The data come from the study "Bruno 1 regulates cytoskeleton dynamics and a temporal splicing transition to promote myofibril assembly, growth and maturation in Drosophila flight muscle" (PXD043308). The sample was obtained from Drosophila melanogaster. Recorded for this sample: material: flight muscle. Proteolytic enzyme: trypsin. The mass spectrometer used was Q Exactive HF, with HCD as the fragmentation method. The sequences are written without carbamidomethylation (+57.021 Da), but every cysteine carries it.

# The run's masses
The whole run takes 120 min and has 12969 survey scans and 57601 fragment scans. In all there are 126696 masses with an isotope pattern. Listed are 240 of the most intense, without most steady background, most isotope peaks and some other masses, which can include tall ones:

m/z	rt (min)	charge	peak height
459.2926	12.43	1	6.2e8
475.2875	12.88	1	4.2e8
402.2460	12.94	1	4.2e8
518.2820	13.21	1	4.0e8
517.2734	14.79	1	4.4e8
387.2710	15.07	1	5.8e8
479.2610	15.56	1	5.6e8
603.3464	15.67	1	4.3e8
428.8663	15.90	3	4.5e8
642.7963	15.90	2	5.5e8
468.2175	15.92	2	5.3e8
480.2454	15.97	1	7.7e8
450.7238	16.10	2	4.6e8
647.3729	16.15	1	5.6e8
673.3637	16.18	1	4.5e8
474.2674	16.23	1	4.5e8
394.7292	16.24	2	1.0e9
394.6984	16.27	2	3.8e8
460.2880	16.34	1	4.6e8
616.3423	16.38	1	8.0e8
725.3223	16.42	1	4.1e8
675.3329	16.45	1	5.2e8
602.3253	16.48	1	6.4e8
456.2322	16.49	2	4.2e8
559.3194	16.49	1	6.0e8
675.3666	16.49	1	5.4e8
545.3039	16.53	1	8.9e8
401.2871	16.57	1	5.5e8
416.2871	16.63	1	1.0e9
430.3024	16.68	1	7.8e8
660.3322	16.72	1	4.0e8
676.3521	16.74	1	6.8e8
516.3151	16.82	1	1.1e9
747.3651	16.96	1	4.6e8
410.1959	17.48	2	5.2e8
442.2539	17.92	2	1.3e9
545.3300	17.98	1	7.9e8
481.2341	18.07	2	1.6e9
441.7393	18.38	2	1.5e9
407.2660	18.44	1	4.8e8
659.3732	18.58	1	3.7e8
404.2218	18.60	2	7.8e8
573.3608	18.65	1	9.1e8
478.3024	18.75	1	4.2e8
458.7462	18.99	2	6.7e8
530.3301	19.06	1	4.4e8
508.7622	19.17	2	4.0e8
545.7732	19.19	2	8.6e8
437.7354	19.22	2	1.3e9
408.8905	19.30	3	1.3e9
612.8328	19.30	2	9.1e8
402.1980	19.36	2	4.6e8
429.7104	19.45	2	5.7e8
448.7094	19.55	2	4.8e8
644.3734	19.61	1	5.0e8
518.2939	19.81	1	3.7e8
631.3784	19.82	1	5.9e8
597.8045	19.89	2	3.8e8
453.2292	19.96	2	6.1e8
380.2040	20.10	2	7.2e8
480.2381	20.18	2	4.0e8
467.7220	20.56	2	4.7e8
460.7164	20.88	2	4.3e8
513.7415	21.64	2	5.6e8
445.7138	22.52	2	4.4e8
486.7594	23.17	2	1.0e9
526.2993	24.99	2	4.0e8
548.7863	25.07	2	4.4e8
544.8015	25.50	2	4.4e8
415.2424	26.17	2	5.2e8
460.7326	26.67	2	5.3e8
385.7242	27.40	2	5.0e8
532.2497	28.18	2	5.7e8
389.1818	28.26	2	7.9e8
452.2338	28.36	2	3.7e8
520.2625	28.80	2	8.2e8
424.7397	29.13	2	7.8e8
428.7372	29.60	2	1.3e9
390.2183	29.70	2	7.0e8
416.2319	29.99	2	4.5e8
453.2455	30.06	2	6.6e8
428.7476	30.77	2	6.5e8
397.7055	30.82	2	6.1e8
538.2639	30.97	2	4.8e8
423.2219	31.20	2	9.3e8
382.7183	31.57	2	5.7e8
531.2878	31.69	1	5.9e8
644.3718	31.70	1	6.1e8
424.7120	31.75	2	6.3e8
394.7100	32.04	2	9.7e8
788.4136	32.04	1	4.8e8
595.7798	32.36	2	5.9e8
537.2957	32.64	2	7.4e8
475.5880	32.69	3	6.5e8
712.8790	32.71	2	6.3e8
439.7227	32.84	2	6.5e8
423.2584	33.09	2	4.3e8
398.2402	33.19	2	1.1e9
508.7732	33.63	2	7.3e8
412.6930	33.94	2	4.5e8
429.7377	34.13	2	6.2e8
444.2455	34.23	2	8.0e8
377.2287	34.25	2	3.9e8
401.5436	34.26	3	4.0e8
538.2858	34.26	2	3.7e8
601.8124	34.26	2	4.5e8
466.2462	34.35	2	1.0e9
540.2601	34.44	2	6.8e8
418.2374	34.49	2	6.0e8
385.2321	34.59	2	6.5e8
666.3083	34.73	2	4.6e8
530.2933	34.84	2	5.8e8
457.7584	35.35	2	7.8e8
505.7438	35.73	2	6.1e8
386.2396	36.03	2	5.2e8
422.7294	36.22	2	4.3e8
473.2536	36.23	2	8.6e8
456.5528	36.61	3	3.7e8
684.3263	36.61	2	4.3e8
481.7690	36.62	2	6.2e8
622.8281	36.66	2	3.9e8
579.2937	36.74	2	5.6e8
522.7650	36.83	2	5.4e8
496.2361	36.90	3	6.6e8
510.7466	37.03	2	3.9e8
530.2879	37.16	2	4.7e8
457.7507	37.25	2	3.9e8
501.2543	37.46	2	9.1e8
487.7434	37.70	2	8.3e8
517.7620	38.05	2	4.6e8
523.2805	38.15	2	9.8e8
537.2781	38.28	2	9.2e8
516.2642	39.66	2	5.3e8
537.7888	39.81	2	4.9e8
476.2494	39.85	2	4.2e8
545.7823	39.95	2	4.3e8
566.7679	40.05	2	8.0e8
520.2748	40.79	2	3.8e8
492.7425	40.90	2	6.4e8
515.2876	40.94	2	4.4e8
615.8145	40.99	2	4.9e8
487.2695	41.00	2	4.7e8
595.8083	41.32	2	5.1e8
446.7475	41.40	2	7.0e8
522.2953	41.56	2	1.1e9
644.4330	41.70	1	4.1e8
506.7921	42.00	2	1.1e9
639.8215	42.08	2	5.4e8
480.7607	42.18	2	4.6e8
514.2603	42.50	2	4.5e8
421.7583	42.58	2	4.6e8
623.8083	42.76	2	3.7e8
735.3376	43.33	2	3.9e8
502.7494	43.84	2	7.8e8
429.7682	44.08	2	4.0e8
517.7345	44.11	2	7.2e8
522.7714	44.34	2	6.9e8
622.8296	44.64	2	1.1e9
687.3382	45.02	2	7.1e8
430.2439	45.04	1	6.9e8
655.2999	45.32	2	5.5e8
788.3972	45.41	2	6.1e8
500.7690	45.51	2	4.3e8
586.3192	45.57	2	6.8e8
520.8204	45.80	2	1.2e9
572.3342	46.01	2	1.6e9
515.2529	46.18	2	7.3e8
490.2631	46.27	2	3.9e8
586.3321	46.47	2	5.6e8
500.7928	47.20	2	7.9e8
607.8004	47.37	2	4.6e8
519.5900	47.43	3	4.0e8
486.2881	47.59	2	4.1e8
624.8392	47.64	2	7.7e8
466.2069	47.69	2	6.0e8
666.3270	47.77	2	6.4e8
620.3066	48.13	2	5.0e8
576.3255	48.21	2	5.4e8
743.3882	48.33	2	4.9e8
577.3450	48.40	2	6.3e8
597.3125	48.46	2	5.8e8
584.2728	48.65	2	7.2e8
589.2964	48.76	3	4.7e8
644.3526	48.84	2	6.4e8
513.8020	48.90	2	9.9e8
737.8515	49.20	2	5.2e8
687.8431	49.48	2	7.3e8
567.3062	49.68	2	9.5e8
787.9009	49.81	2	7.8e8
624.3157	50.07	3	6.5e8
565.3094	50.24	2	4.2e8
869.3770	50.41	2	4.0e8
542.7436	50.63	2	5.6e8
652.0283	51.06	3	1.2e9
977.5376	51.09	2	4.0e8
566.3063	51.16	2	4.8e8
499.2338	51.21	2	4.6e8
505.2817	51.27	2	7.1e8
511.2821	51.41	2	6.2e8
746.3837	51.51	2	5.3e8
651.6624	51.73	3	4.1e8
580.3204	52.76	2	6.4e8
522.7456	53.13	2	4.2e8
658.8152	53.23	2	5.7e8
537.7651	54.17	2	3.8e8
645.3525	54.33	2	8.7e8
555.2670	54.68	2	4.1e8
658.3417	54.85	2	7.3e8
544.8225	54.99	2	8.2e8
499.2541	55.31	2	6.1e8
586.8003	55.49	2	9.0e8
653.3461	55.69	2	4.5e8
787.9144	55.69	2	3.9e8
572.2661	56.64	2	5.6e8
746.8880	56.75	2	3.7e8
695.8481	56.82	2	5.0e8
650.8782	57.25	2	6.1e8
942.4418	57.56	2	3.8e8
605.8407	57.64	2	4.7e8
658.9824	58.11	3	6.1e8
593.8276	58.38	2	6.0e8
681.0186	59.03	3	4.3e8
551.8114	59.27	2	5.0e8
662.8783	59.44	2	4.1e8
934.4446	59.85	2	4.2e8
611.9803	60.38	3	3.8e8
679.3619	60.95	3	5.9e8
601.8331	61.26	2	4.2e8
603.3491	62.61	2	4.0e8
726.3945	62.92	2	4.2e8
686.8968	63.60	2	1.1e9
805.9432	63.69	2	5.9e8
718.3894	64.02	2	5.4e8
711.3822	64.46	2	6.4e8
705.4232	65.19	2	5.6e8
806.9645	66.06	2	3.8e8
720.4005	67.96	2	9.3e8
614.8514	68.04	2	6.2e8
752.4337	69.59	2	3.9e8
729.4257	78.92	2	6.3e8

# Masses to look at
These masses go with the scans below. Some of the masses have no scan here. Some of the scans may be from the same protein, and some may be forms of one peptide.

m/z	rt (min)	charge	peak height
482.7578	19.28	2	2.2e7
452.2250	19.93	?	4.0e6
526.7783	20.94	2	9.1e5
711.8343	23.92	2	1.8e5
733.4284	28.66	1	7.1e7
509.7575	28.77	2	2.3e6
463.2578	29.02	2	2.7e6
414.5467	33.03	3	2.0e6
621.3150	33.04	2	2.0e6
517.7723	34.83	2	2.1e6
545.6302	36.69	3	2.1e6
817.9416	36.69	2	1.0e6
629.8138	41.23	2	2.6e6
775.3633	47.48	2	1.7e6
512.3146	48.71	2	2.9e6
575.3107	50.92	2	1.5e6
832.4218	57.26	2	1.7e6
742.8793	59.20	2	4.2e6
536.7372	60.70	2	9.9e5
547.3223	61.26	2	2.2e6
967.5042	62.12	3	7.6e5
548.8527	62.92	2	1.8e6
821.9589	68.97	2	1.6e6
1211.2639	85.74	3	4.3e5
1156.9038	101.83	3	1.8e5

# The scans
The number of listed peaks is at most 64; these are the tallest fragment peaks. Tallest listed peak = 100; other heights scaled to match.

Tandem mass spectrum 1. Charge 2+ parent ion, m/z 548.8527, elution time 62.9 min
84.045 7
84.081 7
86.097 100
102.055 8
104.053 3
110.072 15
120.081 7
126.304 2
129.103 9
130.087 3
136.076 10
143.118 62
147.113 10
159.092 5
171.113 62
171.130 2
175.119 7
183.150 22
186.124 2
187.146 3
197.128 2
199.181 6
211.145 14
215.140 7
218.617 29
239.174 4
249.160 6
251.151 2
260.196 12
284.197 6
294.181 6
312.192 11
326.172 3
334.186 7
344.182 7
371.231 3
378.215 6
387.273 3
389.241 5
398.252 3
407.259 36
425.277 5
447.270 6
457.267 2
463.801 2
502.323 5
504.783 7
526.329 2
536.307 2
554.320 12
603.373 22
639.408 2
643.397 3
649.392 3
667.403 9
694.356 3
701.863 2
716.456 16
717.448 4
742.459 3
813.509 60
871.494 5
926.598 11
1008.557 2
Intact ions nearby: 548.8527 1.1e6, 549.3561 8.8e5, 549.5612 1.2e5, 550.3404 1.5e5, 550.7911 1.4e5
Ranking:
- AVLPLTIELK (confident)
Source protein: Microtubule-associated protein futsch (futsch, Q9W596)
Fragment annotation: 147.113 y1+ | 260.196 y2+ | 389.241 y3+ | 502.323 y4+ | 603.373 y5+ | 716.456 y6+ | 813.509 y7+ | 407.259 y7++ | 926.598 y8+ | 463.801 y8++ | 171.113 b2+ | 284.197 b3+ | 129.103 y1-H2O+ | 130.087 y1-NH3+ | 371.231 y3-H2O+ | 398.252 y7-H2O++ | 143.118 a2+ | 183.150 int(LP-CO) | 187.146 int(LT-CO) | 197.128 int(LT-H2O) | 211.145 int(LP) | 215.140 int(LT) | 294.181 int(PLT-H2O) | 312.192 int(PLT) | 326.172 int(TIE-H2O) | 344.182 int(TIE) | 425.277 int(LPLT) | 457.267 int(LTIE) | 554.320 int(PLTIE) | 667.403 int(PLTIEL) | 84.045 Imm-E-H2O | 84.081 Imm-K-NH3 | 86.097 Imm-L/I | 102.055 Imm-E

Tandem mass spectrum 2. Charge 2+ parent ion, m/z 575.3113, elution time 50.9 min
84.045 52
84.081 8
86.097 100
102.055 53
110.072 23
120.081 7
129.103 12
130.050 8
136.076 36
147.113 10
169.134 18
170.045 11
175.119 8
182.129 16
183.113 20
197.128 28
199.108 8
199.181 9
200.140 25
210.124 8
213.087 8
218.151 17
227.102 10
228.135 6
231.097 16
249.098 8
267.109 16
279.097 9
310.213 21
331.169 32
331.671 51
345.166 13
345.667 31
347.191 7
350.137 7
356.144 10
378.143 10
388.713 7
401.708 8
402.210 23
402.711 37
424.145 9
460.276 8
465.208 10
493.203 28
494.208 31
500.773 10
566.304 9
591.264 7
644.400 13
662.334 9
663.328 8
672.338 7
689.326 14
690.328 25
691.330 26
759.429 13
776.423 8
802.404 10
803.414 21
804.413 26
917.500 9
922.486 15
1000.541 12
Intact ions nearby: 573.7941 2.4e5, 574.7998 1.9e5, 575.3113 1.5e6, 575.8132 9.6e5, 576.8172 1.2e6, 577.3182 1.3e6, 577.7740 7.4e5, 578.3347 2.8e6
Ranking:
- QVYDALLEAK (confident)
Source protein: Microtubule-associated protein futsch (futsch, Q9W596)
Fragment annotation: 147.113 y1+ | 218.151 y2+ | 347.191 y3+ | 460.276 y4+ | 644.400 y6+ | 759.429 y7+ | 922.486 y8+ | 228.135 b2+ | 129.103 y1-H2O+ | 210.124 b2-H2O+ | 672.338 b6-H2O+ | 200.140 a2+ | 566.304 parent-H2O++ | 350.137 int(YDA) | 84.045 Imm-E-H2O | 84.081 Imm-K-NH3 | 86.097 Imm-L/I | 102.055 Imm-E | 136.076 Imm-Y

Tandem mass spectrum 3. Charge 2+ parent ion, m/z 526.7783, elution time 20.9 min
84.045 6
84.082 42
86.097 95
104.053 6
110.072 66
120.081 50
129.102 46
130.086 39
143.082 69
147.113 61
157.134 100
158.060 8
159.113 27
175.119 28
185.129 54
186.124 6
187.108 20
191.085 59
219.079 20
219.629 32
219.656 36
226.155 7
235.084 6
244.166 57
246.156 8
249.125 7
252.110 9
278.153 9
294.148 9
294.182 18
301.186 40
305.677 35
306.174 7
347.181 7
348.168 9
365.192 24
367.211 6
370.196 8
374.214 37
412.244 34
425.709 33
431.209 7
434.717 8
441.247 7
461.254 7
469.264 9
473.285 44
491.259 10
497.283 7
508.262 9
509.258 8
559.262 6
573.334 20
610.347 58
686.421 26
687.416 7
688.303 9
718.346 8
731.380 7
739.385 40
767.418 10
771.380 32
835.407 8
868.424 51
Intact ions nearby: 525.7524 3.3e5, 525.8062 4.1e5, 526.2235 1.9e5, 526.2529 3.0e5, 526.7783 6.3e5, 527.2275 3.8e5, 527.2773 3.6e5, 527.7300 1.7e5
Ranking:
- ALEEHVQAR (confident)
Source protein: Microtubule-associated protein futsch (futsch, Q9W596)
Fragment annotation: 175.119 y1+ | 246.156 y2+ | 374.214 y3+ | 473.285 y4+ | 610.347 y5+ | 305.677 y5++ | 739.385 y6+ | 370.196 y6++ | 868.424 y7+ | 434.717 y7++ | 491.259 y8++ | 185.129 b2+ | 425.709 y7-H2O++ | 431.209 b8-NH3++ | 157.134 a2+ | 365.192 int(HVQ) | 84.045 Imm-E-H2O | 86.097 Imm-L/I | 110.072 Imm-H

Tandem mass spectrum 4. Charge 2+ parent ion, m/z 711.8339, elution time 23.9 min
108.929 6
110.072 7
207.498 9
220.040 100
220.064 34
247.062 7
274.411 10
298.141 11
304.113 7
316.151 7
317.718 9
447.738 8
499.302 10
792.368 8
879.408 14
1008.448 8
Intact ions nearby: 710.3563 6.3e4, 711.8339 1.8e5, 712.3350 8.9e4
Ranking:
- ESVVESSKDDAEK (fairly confident)
Source protein: Microtubule-associated protein futsch (futsch, Q9W596)
Fragment annotation: 792.368 y7+ | 879.408 y8+ | 1008.448 y9+ | 316.151 b3+ | 298.141 b3-H2O+

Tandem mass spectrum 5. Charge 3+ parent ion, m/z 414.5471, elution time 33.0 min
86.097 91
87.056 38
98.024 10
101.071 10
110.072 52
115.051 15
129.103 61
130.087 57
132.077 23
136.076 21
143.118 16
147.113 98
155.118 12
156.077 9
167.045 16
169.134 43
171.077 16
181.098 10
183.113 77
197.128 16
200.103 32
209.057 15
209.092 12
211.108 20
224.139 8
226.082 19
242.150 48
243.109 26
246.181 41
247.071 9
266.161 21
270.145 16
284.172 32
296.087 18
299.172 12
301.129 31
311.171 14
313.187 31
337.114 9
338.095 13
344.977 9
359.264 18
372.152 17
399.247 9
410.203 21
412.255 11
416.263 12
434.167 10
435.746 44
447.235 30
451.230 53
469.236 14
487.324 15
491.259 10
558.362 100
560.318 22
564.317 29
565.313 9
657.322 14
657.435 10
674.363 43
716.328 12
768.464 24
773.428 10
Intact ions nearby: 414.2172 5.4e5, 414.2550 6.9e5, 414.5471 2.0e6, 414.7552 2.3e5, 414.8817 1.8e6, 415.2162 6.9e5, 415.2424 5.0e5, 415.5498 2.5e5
Ranking:
- NQEPVNLYHK (confident)
Source protein: Microtubule-associated protein futsch (futsch, Q9W596)
Fragment annotation: 147.113 y1+ | 284.172 y2+ | 447.235 y3+ | 560.318 y4+ | 674.363 y5+ | 773.428 y6+ | 435.746 y7++ | 243.109 b2+ | 372.152 b3+ | 129.103 y1-H2O+ | 130.087 y1-NH3+ | 266.161 y2-H2O+ | 491.259 y8-H2O++ | 226.082 b2-NH3+ | 87.056 a1+ | 311.171 int(PVN) | 86.097 Imm-L/I | 101.071 Imm-Q | 110.072 Imm-H | 136.076 Imm-Y

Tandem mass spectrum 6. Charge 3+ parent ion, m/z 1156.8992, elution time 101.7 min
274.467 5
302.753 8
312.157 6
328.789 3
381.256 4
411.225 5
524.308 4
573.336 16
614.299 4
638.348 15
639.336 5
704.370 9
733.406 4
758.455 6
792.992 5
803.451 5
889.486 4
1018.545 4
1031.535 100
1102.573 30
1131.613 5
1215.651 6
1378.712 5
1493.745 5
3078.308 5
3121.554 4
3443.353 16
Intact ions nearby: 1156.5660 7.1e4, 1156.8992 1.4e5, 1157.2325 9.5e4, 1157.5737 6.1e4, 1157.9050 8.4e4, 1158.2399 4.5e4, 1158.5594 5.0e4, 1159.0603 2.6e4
Ranking:
- INPVDVLDTSSECIN[Deamidated]GFIDYLAPMVMPTSLR (leaning)
- INPVDVLDTSSECINGFIDYLAPMVMPTSLR picked at isotope +1 (doubtful)
A deamidated peptide is hard to tell from a heavier isotope of the unmodified one.
Source protein: Microtubule-associated protein futsch (futsch, Q9W596)
Fragment annotation for the first candidate: 573.336 y5+ | 704.370 y6+ | 803.451 y7+ | 1031.535 y9+ | 1102.573 y10+ | 1215.651 y11+ | 1378.712 y12+ | 1493.745 y13+ | 638.348 b6+ | 312.157 int(PVD) | 411.225 int(PVDV) | 524.308 int(PVDVL) | 639.336 int(PVDVLD)

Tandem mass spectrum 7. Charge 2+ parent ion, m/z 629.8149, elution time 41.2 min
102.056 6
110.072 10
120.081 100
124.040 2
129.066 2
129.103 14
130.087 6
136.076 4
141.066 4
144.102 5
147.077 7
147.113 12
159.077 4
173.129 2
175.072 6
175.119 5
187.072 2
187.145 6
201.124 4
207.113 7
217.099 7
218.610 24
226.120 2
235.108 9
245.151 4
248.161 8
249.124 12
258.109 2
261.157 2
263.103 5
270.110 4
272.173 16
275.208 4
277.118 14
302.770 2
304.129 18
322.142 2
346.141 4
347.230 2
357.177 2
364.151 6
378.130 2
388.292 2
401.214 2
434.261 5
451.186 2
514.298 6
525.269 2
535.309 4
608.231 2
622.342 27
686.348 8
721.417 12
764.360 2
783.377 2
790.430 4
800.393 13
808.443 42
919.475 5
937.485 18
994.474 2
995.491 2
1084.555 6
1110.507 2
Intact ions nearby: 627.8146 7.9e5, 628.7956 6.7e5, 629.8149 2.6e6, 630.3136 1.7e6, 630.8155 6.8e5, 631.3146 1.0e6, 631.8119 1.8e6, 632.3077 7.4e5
Ranking:
- SSFESVSTSVTK (confident)
Source protein: Microtubule-associated protein futsch (futsch, Q9W596)
Fragment annotation: 147.113 y1+ | 248.161 y2+ | 347.230 y3+ | 434.261 y4+ | 535.309 y5+ | 622.342 y6+ | 721.417 y7+ | 808.443 y8+ | 937.485 y9+ | 1084.555 y10+ | 175.072 b2+ | 322.142 b3+ | 451.186 b4+ | 129.103 y1-H2O+ | 130.087 y1-NH3+ | 790.430 y8-H2O+ | 919.475 y9-H2O+ | 304.129 b3-H2O+ | 147.077 a2+ | 173.129 int(VT-CO) | 201.124 int(VT) | 207.113 int(SF-CO) | 217.099 int(SF-H2O) | 235.108 int(SF) | 249.124 int(FE-CO) | 277.118 int(FE) | 346.141 int(SFE-H2O) | 364.151 int(SFE) | 102.056 Imm-E | 120.081 Imm-F

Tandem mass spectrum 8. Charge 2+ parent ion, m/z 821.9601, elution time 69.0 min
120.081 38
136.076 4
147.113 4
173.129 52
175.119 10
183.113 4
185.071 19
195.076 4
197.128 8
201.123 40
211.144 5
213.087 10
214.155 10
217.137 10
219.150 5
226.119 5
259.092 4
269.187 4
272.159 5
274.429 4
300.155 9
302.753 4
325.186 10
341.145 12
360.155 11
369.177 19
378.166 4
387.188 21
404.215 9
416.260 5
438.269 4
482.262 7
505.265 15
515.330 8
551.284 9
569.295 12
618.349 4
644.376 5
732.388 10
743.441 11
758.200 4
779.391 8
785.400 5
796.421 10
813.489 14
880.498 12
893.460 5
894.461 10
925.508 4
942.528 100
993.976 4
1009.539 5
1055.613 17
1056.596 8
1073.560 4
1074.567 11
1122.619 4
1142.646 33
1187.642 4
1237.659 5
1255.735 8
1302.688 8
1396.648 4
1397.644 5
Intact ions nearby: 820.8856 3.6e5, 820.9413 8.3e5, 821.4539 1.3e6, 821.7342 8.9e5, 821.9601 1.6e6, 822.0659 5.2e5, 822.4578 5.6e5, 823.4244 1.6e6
Ranking:
- SIADLSLPLNLTGEAK picked at isotope +1 (confident)
Source protein: Microtubule-associated protein futsch (futsch, Q9W596)
Fragment annotation: 147.113 y1+ | 404.215 y4+ | 505.265 y5+ | 618.349 y6+ | 732.388 y7+ | 942.528 y9+ | 1055.613 y10+ | 1142.646 y11+ | 1255.735 y12+ | 201.123 b2+ | 272.159 b3+ | 387.188 b4+ | 925.508 y9-NH3+ | 183.113 b2-H2O+ | 369.177 b4-H2O+ | 482.262 b5-H2O+ | 569.295 b6-H2O+ | 173.129 a2+ | 211.144 int(LP) | 300.155 int(IAD) | 325.186 int(PLN) | 438.269 int(LPLN)

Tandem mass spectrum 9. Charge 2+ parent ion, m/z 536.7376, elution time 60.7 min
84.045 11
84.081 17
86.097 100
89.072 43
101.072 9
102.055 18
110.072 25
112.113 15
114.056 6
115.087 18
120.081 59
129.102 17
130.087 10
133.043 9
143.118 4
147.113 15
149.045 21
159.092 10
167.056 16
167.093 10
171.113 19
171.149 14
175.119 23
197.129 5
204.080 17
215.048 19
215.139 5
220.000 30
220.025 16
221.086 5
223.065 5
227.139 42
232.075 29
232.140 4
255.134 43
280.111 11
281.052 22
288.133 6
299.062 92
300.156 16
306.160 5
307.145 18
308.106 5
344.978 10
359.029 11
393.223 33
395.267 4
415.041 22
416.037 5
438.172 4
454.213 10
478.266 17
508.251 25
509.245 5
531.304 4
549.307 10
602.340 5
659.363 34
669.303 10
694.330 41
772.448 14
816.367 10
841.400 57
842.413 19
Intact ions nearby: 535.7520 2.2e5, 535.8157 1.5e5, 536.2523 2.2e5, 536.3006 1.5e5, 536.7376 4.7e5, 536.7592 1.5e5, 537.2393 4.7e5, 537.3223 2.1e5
Ranking:
- ACFWDFAR (confident)
Source protein: Microtubule-associated protein futsch (futsch, Q9W596)
Fragment annotation: 175.119 y1+ | 393.223 y3+ | 508.251 y4+ | 694.330 y5+ | 841.400 y6+ | 232.075 b2+ | 204.080 a2+ | 120.081 Imm-F | 133.043 Imm-C(cam) | 159.092 Imm-W
Likely co-fragmented peptide: LGEIGAWLGR, 2+, precursor 536.30. Ions: 171.113 b2+ | 232.140 y2+ | 300.156 b3+ | 531.304 y4+ | 602.340 y5+ | 659.363 y6+ | 772.448 y7+

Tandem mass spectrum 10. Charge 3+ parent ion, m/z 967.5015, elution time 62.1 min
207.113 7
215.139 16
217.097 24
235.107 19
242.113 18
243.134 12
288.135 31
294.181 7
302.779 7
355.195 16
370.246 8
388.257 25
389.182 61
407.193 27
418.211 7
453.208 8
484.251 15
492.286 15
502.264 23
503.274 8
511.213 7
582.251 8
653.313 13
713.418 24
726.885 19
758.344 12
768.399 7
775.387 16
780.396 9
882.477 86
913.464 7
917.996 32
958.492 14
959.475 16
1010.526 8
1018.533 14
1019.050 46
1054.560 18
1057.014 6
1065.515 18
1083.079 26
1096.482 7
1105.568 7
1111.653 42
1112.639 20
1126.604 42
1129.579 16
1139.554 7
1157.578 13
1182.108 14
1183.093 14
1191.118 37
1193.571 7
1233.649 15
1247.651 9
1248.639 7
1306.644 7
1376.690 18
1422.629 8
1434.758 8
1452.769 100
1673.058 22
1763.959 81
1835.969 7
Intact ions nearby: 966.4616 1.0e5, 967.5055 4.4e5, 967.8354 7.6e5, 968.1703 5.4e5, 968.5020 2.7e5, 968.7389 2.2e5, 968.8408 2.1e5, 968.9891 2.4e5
Ranking:
- FSATIESGATTAPTLPEDERIPLDQIK (confident)
Source protein: Microtubule-associated protein futsch (futsch, Q9W596)
Fragment annotation: 388.257 y3+ | 503.274 y4+ | 713.418 y6+ | 1111.653 y9+ | 1452.769 y12+ | 726.885 y12++ | 1763.959 y15+ | 882.477 y15++ | 917.996 y16++ | 1019.050 y18++ | 1054.560 y19++ | 1083.079 y20++ | 1126.604 y21++ | 1191.118 y22++ | 1247.651 y23++ | 235.107 b2+ | 407.193 b4+ | 370.246 y3-H2O+ | 1434.758 y12-H2O+ | 1010.526 y18-NH3++ | 1182.108 y22-H2O++ | 217.097 b2-H2O+ | 288.135 b3-H2O+ | 389.182 b4-H2O+ | 502.264 b5-H2O+ | 207.113 a2+ | 215.139 int(TI) | 243.134 int(IE) | 653.313 int(PTLPED)

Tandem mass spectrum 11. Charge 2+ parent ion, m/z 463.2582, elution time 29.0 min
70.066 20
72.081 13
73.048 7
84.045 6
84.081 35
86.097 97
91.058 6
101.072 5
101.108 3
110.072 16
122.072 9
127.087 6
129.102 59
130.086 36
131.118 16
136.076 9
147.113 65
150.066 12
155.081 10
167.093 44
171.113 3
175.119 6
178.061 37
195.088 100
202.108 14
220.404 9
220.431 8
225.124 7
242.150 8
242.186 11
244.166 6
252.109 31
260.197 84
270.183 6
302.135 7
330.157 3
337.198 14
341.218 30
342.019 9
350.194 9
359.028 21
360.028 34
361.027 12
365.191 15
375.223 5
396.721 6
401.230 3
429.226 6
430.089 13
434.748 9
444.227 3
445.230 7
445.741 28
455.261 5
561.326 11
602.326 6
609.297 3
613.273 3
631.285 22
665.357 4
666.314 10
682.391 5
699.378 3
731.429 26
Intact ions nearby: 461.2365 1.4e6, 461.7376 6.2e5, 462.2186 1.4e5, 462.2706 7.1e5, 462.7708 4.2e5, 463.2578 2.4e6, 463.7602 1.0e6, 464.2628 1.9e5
Ranking:
- GHGIVSDLK (confident)
Source protein: Microtubule-associated protein futsch (futsch, Q9W596)
Fragment annotation: 147.113 y1+ | 260.197 y2+ | 375.223 y3+ | 561.326 y5+ | 731.429 y7+ | 434.748 y8++ | 195.088 b2+ | 252.109 b3+ | 365.191 b4+ | 129.102 y1-H2O+ | 130.086 y1-NH3+ | 242.186 y2-H2O+ | 445.230 y4-NH3+ | 167.093 a2+ | 337.198 a4+ | 171.113 int(GI) | 270.183 int(GIV) | 302.135 int(VSD) | 72.081 Imm-V | 84.081 Imm-K-NH3 | 86.097 Imm-L/I | 101.108 Imm-K | 110.072 Imm-H

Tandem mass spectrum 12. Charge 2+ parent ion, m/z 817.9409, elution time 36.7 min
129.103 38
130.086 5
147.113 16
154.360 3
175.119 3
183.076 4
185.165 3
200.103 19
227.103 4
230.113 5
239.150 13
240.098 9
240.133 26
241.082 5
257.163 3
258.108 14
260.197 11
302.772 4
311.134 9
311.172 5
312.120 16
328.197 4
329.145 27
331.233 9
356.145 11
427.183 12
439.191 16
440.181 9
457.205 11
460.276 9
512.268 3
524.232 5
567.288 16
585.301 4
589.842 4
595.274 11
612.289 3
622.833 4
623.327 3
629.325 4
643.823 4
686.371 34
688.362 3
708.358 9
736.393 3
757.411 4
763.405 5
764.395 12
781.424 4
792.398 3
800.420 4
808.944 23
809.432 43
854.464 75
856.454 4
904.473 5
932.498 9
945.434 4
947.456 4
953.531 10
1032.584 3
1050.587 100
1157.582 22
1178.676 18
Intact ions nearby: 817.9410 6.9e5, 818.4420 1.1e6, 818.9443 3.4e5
Ranking:
- QEAQKPVPAPEEAIK (confident)
Source protein: Microtubule-associated protein futsch (futsch, Q9W596)
Fragment annotation: 147.113 y1+ | 260.197 y2+ | 331.233 y3+ | 460.276 y4+ | 686.371 y6+ | 757.411 y7+ | 854.464 y8+ | 953.531 y9+ | 1050.587 y10+ | 1178.676 y11+ | 589.842 y11++ | 258.108 b2+ | 329.145 b3+ | 457.205 b4+ | 585.301 b5+ | 781.424 b7+ | 129.103 y1-H2O+ | 130.086 y1-NH3+ | 1032.584 y10-H2O+ | 240.098 b2-H2O+ | 241.082 b2-NH3+ | 311.134 b3-H2O+ | 312.120 b3-NH3+ | 439.191 b4-H2O+ | 440.181 b4-NH3+ | 567.288 b5-H2O+ | 763.405 b7-H2O+ | 764.395 b7-NH3+ | 1157.582 b11-H2O+ | 643.823 b12-H2O++ | 230.113 a2+ | 808.944 parent-H2O++ | 809.432 parent-NH3++ | 200.103 int(AQ) | 227.103 int(PE) | 257.163 int(QK) | 328.197 int(AQK) | 356.145 int(PEE) | 427.183 int(APEE) | 524.232 int(PAPEE) | 595.274 int(PAPEEA)

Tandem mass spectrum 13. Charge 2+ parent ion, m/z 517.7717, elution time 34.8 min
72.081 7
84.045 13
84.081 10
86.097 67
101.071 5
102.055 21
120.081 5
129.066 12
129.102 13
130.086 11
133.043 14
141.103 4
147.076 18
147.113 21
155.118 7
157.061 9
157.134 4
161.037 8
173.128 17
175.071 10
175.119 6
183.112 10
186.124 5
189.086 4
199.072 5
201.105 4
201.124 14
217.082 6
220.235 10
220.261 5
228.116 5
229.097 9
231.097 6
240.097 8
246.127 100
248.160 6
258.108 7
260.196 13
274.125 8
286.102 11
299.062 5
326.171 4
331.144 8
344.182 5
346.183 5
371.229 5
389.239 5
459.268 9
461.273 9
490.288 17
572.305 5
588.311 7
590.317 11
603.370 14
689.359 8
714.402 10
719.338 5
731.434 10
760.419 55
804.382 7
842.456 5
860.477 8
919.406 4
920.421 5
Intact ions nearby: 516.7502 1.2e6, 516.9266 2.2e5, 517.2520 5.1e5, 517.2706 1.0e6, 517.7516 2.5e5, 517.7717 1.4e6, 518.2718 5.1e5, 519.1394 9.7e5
Ranking:
- SSEQLTEIK (confident)
Source protein: Microtubule-associated protein futsch (futsch, Q9W596)
Fragment annotation: 147.113 y1+ | 260.196 y2+ | 389.239 y3+ | 490.288 y4+ | 603.370 y5+ | 731.434 y6+ | 860.477 y7+ | 175.071 b2+ | 129.102 y1-H2O+ | 130.086 y1-NH3+ | 371.229 y3-H2O+ | 714.402 y6-NH3+ | 842.456 y7-H2O+ | 157.061 b2-H2O+ | 286.102 b3-H2O+ | 147.076 a2+ | 326.171 int(LTE-H2O) | 344.182 int(LTE) | 84.045 Imm-E-H2O | 84.081 Imm-K-NH3 | 86.097 Imm-L/I | 101.071 Imm-Q | 102.055 Imm-E
Likely co-fragmented peptide: LDDTELNGR, 2+, precursor 516.75. Ions: 175.119 y1+ | 346.183 y3+ | 459.268 y4+ | 588.311 y5+ | 689.359 y6+ | 804.382 y7+ | 919.406 y8+

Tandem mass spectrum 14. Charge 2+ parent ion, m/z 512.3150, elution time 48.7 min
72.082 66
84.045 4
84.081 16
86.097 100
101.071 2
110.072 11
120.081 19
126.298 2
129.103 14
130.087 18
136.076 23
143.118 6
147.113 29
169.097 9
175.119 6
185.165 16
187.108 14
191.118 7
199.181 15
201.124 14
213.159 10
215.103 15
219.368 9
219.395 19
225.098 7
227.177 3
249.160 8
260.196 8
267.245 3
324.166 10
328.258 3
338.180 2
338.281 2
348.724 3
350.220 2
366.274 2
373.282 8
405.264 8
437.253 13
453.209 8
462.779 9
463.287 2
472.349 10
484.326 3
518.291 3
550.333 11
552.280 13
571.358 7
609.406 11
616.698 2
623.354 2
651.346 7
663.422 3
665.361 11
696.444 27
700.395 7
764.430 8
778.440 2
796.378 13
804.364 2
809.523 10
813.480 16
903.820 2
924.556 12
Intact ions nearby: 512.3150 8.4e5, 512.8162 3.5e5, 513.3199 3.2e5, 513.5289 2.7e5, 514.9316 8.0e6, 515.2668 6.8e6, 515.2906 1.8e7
Ranking:
- VDISHVLLK (confident)
Source protein: Microtubule-associated protein futsch (futsch, Q9W596)
Fragment annotation: 147.113 y1+ | 260.196 y2+ | 373.282 y3+ | 472.349 y4+ | 609.406 y5+ | 696.444 y6+ | 348.724 y6++ | 809.523 y7+ | 405.264 y7++ | 924.556 y8+ | 462.779 y8++ | 215.103 b2+ | 552.280 b5+ | 651.346 b6+ | 764.430 b7+ | 129.103 y1-H2O+ | 130.087 y1-NH3+ | 187.108 a2+ | 623.354 a6+ | 185.165 int(VL-CO) | 199.181 int(LL-CO) | 201.124 int(IS) | 213.159 int(VL) | 225.098 int(SH) | 227.177 int(LL) | 324.166 int(SHV) | 338.180 int(ISH) | 350.220 int(HVL) | 437.253 int(ISHV) | 453.209 int(DISH) | 72.082 Imm-V | 84.081 Imm-K-NH3 | 86.097 Imm-L/I | 110.072 Imm-H

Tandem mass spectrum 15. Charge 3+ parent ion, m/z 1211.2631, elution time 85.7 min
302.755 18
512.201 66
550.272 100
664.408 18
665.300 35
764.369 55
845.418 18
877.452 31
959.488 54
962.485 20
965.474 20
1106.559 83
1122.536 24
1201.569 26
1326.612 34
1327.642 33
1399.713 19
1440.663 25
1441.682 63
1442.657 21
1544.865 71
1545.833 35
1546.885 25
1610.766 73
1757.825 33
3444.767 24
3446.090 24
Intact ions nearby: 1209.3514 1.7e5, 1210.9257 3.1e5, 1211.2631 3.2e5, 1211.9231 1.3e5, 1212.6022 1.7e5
Ranking:
- FTHPTLYVFPGGQGDAALFGINGFNMLVDGGFNR picked at isotope +2 (fairly confident)
Source protein: Microtubule-associated protein futsch (futsch, Q9W596)
Fragment annotation: 550.272 y5+ | 665.300 y6+ | 764.369 y7+ | 877.452 y8+ | 1122.536 y10+ | 1326.612 y12+ | 1440.663 y13+ | 1610.766 y15+ | 1757.825 y16+ | 959.488 b8+ | 1106.559 b9+ | 962.485 y18-H2O++ | 1327.642 y26-NH3++

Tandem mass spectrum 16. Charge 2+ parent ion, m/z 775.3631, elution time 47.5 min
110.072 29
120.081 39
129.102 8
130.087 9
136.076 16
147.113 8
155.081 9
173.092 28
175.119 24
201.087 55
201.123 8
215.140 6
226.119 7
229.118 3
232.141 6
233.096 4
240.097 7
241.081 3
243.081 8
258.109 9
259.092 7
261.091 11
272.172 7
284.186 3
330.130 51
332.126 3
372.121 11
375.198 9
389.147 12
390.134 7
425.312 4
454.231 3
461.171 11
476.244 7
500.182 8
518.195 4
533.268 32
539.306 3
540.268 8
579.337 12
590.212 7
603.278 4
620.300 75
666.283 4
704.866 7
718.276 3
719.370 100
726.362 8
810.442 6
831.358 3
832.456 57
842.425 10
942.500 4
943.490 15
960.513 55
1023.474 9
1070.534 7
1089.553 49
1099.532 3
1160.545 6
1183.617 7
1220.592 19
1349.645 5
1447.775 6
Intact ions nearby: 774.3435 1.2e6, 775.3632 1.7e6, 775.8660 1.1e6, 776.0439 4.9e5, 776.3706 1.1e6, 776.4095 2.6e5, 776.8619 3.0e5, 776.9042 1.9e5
Ranking:
- AEEMEQIVSGTAER (confident)
Source protein: Microtubule-associated protein futsch (futsch, Q9W596)
Fragment annotation: 175.119 y1+ | 375.198 y3+ | 476.244 y4+ | 533.268 y5+ | 620.300 y6+ | 719.370 y7+ | 832.456 y8+ | 960.513 y9+ | 1089.553 y10+ | 1220.592 y11+ | 1349.645 y12+ | 201.087 b2+ | 330.130 b3+ | 461.171 b4+ | 590.212 b5+ | 718.276 b6+ | 831.358 b7+ | 603.278 y6-NH3+ | 942.500 y9-H2O+ | 943.490 y9-NH3+ | 173.092 a2+ | 233.096 int(EM-CO) | 240.097 int(EQ-H2O) | 241.081 int(EE-H2O) | 243.081 int(EM-H2O) | 258.109 int(EQ) | 259.092 int(EE) | 261.091 int(EM) | 372.121 int(EEM-H2O) | 389.147 int(MEQ) | 390.134 int(EEM) | 518.195 int(EMEQ)

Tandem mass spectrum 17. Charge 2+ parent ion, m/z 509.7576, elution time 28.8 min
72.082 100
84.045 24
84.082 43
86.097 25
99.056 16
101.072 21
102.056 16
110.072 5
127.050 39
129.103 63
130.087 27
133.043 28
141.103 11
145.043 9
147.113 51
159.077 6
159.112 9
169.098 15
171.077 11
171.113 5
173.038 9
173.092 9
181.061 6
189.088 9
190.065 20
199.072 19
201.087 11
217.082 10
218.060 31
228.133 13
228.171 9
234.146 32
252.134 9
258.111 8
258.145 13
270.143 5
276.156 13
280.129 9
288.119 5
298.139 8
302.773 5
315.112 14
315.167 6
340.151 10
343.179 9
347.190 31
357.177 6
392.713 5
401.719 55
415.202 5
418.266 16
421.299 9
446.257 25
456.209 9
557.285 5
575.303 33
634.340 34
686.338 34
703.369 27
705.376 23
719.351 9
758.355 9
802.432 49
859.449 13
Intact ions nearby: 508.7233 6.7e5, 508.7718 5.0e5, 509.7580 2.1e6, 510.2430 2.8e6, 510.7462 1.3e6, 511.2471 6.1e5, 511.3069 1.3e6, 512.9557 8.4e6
Ranking:
- ESVQEVAEK (confident)
Source protein: Microtubule-associated protein futsch (futsch, Q9W596)
Fragment annotation: 147.113 y1+ | 276.156 y2+ | 347.190 y3+ | 446.257 y4+ | 575.303 y5+ | 703.369 y6+ | 802.432 y7+ | 401.719 y7++ | 217.082 b2+ | 129.103 y1-H2O+ | 130.087 y1-NH3+ | 258.145 y2-H2O+ | 686.338 y6-NH3+ | 343.179 y6-H2O++ | 392.713 y7-H2O++ | 199.072 b2-H2O+ | 298.139 b3-H2O+ | 102.056 a1+ | 189.088 a2+ | 171.113 int(VA) | 173.092 int(AE-CO) | 201.087 int(AE) | 228.133 int(VQ) | 258.111 int(QE) | 315.167 int(SVQ) | 357.177 int(VQE) | 72.082 Imm-V | 84.045 Imm-E-H2O | 84.082 Imm-K-NH3 | 101.072 Imm-Q
Likely co-fragmented peptide: CGPASEALSK, 2+, precursor 510.24. Ions: 218.060 b2+ | 234.146 y2+ | 315.112 b3+ | 418.266 y4+ | 634.340 y6+ | 705.376 y7+ | 859.449 y9+

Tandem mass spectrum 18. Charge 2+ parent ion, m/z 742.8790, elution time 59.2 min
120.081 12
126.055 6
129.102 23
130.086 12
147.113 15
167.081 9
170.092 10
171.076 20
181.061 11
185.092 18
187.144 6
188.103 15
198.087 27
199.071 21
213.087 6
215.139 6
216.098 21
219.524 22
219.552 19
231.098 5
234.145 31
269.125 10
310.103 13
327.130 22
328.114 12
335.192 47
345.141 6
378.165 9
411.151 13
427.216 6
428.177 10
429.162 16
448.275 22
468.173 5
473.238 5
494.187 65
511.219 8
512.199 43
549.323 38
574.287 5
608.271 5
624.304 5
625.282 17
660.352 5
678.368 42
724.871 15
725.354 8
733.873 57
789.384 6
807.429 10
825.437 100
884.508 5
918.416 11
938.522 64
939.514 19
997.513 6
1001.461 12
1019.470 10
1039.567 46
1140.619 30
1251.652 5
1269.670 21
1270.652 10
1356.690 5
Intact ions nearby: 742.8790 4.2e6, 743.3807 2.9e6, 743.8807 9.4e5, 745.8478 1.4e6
Ranking:
- QSETTLFETLTSK (confident)
Source protein: Microtubule-associated protein futsch (futsch, Q9W596)
Fragment annotation: 147.113 y1+ | 234.145 y2+ | 335.192 y3+ | 448.275 y4+ | 549.323 y5+ | 678.368 y6+ | 825.437 y7+ | 938.522 y8+ | 1039.567 y9+ | 1140.619 y10+ | 1269.670 y11+ | 1356.690 y12+ | 216.098 b2+ | 345.141 b3+ | 129.102 y1-H2O+ | 130.086 y1-NH3+ | 660.352 y6-H2O+ | 807.429 y7-H2O+ | 1251.652 y11-H2O+ | 198.087 b2-H2O+ | 199.071 b2-NH3+ | 327.130 b3-H2O+ | 328.114 b3-NH3+ | 428.177 b4-H2O+ | 429.162 b4-NH3+ | 789.384 b7-H2O+ | 918.416 b8-H2O+ | 1019.470 b9-H2O+ | 188.103 a2+ | 733.873 parent-H2O++ | 187.144 int(TL-CO) | 213.087 int(ET-H2O) | 215.139 int(TL) | 231.098 int(ET) | 378.165 int(FET) | 120.081 Imm-F

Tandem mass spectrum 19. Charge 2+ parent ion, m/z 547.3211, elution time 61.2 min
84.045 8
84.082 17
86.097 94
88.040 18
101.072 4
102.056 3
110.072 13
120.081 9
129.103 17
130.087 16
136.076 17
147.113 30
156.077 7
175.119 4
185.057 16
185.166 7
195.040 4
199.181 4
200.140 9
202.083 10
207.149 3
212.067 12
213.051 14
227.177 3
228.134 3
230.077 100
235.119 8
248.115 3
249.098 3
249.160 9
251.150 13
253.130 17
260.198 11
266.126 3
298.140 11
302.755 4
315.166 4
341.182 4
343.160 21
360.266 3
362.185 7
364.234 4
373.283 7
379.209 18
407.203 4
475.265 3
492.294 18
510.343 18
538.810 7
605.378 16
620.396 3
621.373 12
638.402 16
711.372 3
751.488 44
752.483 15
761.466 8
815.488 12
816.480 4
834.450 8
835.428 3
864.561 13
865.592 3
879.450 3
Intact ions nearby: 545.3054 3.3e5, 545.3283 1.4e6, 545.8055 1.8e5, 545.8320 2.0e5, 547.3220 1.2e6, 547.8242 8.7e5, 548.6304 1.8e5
Ranking:
- DNILQHLLK (confident)
Source protein: Microtubule-associated protein futsch (futsch, Q9W596)
Fragment annotation: 147.113 y1+ | 260.198 y2+ | 373.283 y3+ | 510.343 y4+ | 638.402 y5+ | 751.488 y6+ | 864.561 y7+ | 230.077 b2+ | 343.160 b3+ | 834.450 b7+ | 129.103 y1-H2O+ | 130.087 y1-NH3+ | 621.373 y5-NH3+ | 212.067 b2-H2O+ | 213.051 b2-NH3+ | 88.040 a1+ | 202.083 a2+ | 315.166 a3+ | 538.810 parent-NH3++ | 199.181 int(IL-CO) | 200.140 int(NI-CO) | 227.177 int(IL) | 228.134 int(NI) | 251.150 int(HL) | 266.126 int(QH) | 364.234 int(HLL) | 379.209 int(LQH) | 492.294 int(ILQH) | 84.045 Imm-Q-NH3 | 84.082 Imm-K-NH3 | 86.097 Imm-L/I | 101.072 Imm-Q | 110.072 Imm-H

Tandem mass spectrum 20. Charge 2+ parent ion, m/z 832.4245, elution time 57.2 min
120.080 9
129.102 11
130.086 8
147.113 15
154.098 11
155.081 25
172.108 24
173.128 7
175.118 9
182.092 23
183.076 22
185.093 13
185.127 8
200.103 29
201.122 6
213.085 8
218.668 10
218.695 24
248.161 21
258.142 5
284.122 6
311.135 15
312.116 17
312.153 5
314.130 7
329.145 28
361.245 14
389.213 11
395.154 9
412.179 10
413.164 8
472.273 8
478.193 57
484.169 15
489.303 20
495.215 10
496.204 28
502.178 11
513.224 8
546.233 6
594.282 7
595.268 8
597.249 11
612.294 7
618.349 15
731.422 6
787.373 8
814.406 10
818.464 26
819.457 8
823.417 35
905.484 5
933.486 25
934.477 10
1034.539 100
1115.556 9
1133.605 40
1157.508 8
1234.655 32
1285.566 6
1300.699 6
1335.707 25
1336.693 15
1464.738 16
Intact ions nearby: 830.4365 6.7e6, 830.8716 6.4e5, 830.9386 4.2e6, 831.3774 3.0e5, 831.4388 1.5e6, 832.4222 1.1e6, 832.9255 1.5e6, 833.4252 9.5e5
Ranking:
- QAETTVTDSLEQLTK (confident)
Source protein: Microtubule-associated protein futsch (futsch, Q9W596)
Fragment annotation: 147.113 y1+ | 248.161 y2+ | 361.245 y3+ | 489.303 y4+ | 618.349 y5+ | 731.422 y6+ | 818.464 y7+ | 933.486 y8+ | 1034.539 y9+ | 1133.605 y10+ | 1234.655 y11+ | 1335.707 y12+ | 1464.738 y13+ | 200.103 b2+ | 329.145 b3+ | 129.102 y1-H2O+ | 130.086 y1-NH3+ | 472.273 y4-NH3+ | 182.092 b2-H2O+ | 183.076 b2-NH3+ | 311.135 b3-H2O+ | 312.116 b3-NH3+ | 412.179 b4-H2O+ | 413.164 b4-NH3+ | 612.294 b6-H2O+ | 172.108 a2+ | 823.417 parent-H2O++ | 173.128 int(TV-CO) | 201.122 int(TV)

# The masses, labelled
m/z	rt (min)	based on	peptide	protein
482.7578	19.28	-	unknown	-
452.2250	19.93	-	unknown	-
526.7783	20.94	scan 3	ALEEHVQAR	futsch
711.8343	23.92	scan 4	ESVVESSKDDAEK	futsch
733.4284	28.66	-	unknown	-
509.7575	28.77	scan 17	ESVQEVAEK	futsch
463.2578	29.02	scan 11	GHGIVSDLK	futsch
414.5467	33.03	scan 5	NQEPVNLYHK	futsch
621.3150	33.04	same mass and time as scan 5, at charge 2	NQEPVNLYHK	futsch
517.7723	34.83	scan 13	SSEQLTEIK	futsch
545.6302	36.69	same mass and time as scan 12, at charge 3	QEAQKPVPAPEEAIK	futsch
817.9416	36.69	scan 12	QEAQKPVPAPEEAIK	futsch
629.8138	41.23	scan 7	SSFESVSTSVTK	futsch
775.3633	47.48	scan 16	AEEMEQIVSGTAER	futsch
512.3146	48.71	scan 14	VDISHVLLK	futsch
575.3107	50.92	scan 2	QVYDALLEAK	futsch
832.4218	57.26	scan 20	QAETTVTDSLEQLTK	futsch
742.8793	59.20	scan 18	QSETTLFETLTSK	futsch
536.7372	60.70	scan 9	ACFWDFAR	futsch
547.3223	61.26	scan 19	DNILQHLLK	futsch
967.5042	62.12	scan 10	FSATIESGATTAPTLPEDERIPLDQIK	futsch
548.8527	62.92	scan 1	AVLPLTIELK	futsch
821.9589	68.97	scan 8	SIADLSLPLNLTGEAK picked at isotope +1	futsch
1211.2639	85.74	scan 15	FTHPTLYVFPGGQGDAALFGINGFNMLVDGGFNR picked at isotope +2	futsch
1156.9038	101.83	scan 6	INPVDVLDTSSECIN[Deamidated]GFIDYLAPMVMPTSLR (uncertain)	futsch

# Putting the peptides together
- Scans 1, 2, 3, 4, 5, 6, 7, 8, 9, 10, 11, 12, 13, 14, 15, 16, 17, 18, 19 and 20: 20 peptides of Microtubule-associated protein futsch (futsch, Q9W596). These scans cover residues 133-141, 289-319, 333-366, 368-375, 445-453, 465-474, 1184-1210, 1359-1376, 1493-1507, 2818-2827, 3034-3046, 4160-4175, 4271-4283, 4308-4322, 4324-4332, 4538-4549, 5214-5222, 5241-5254 and 5422-5431 of its 5495 residues.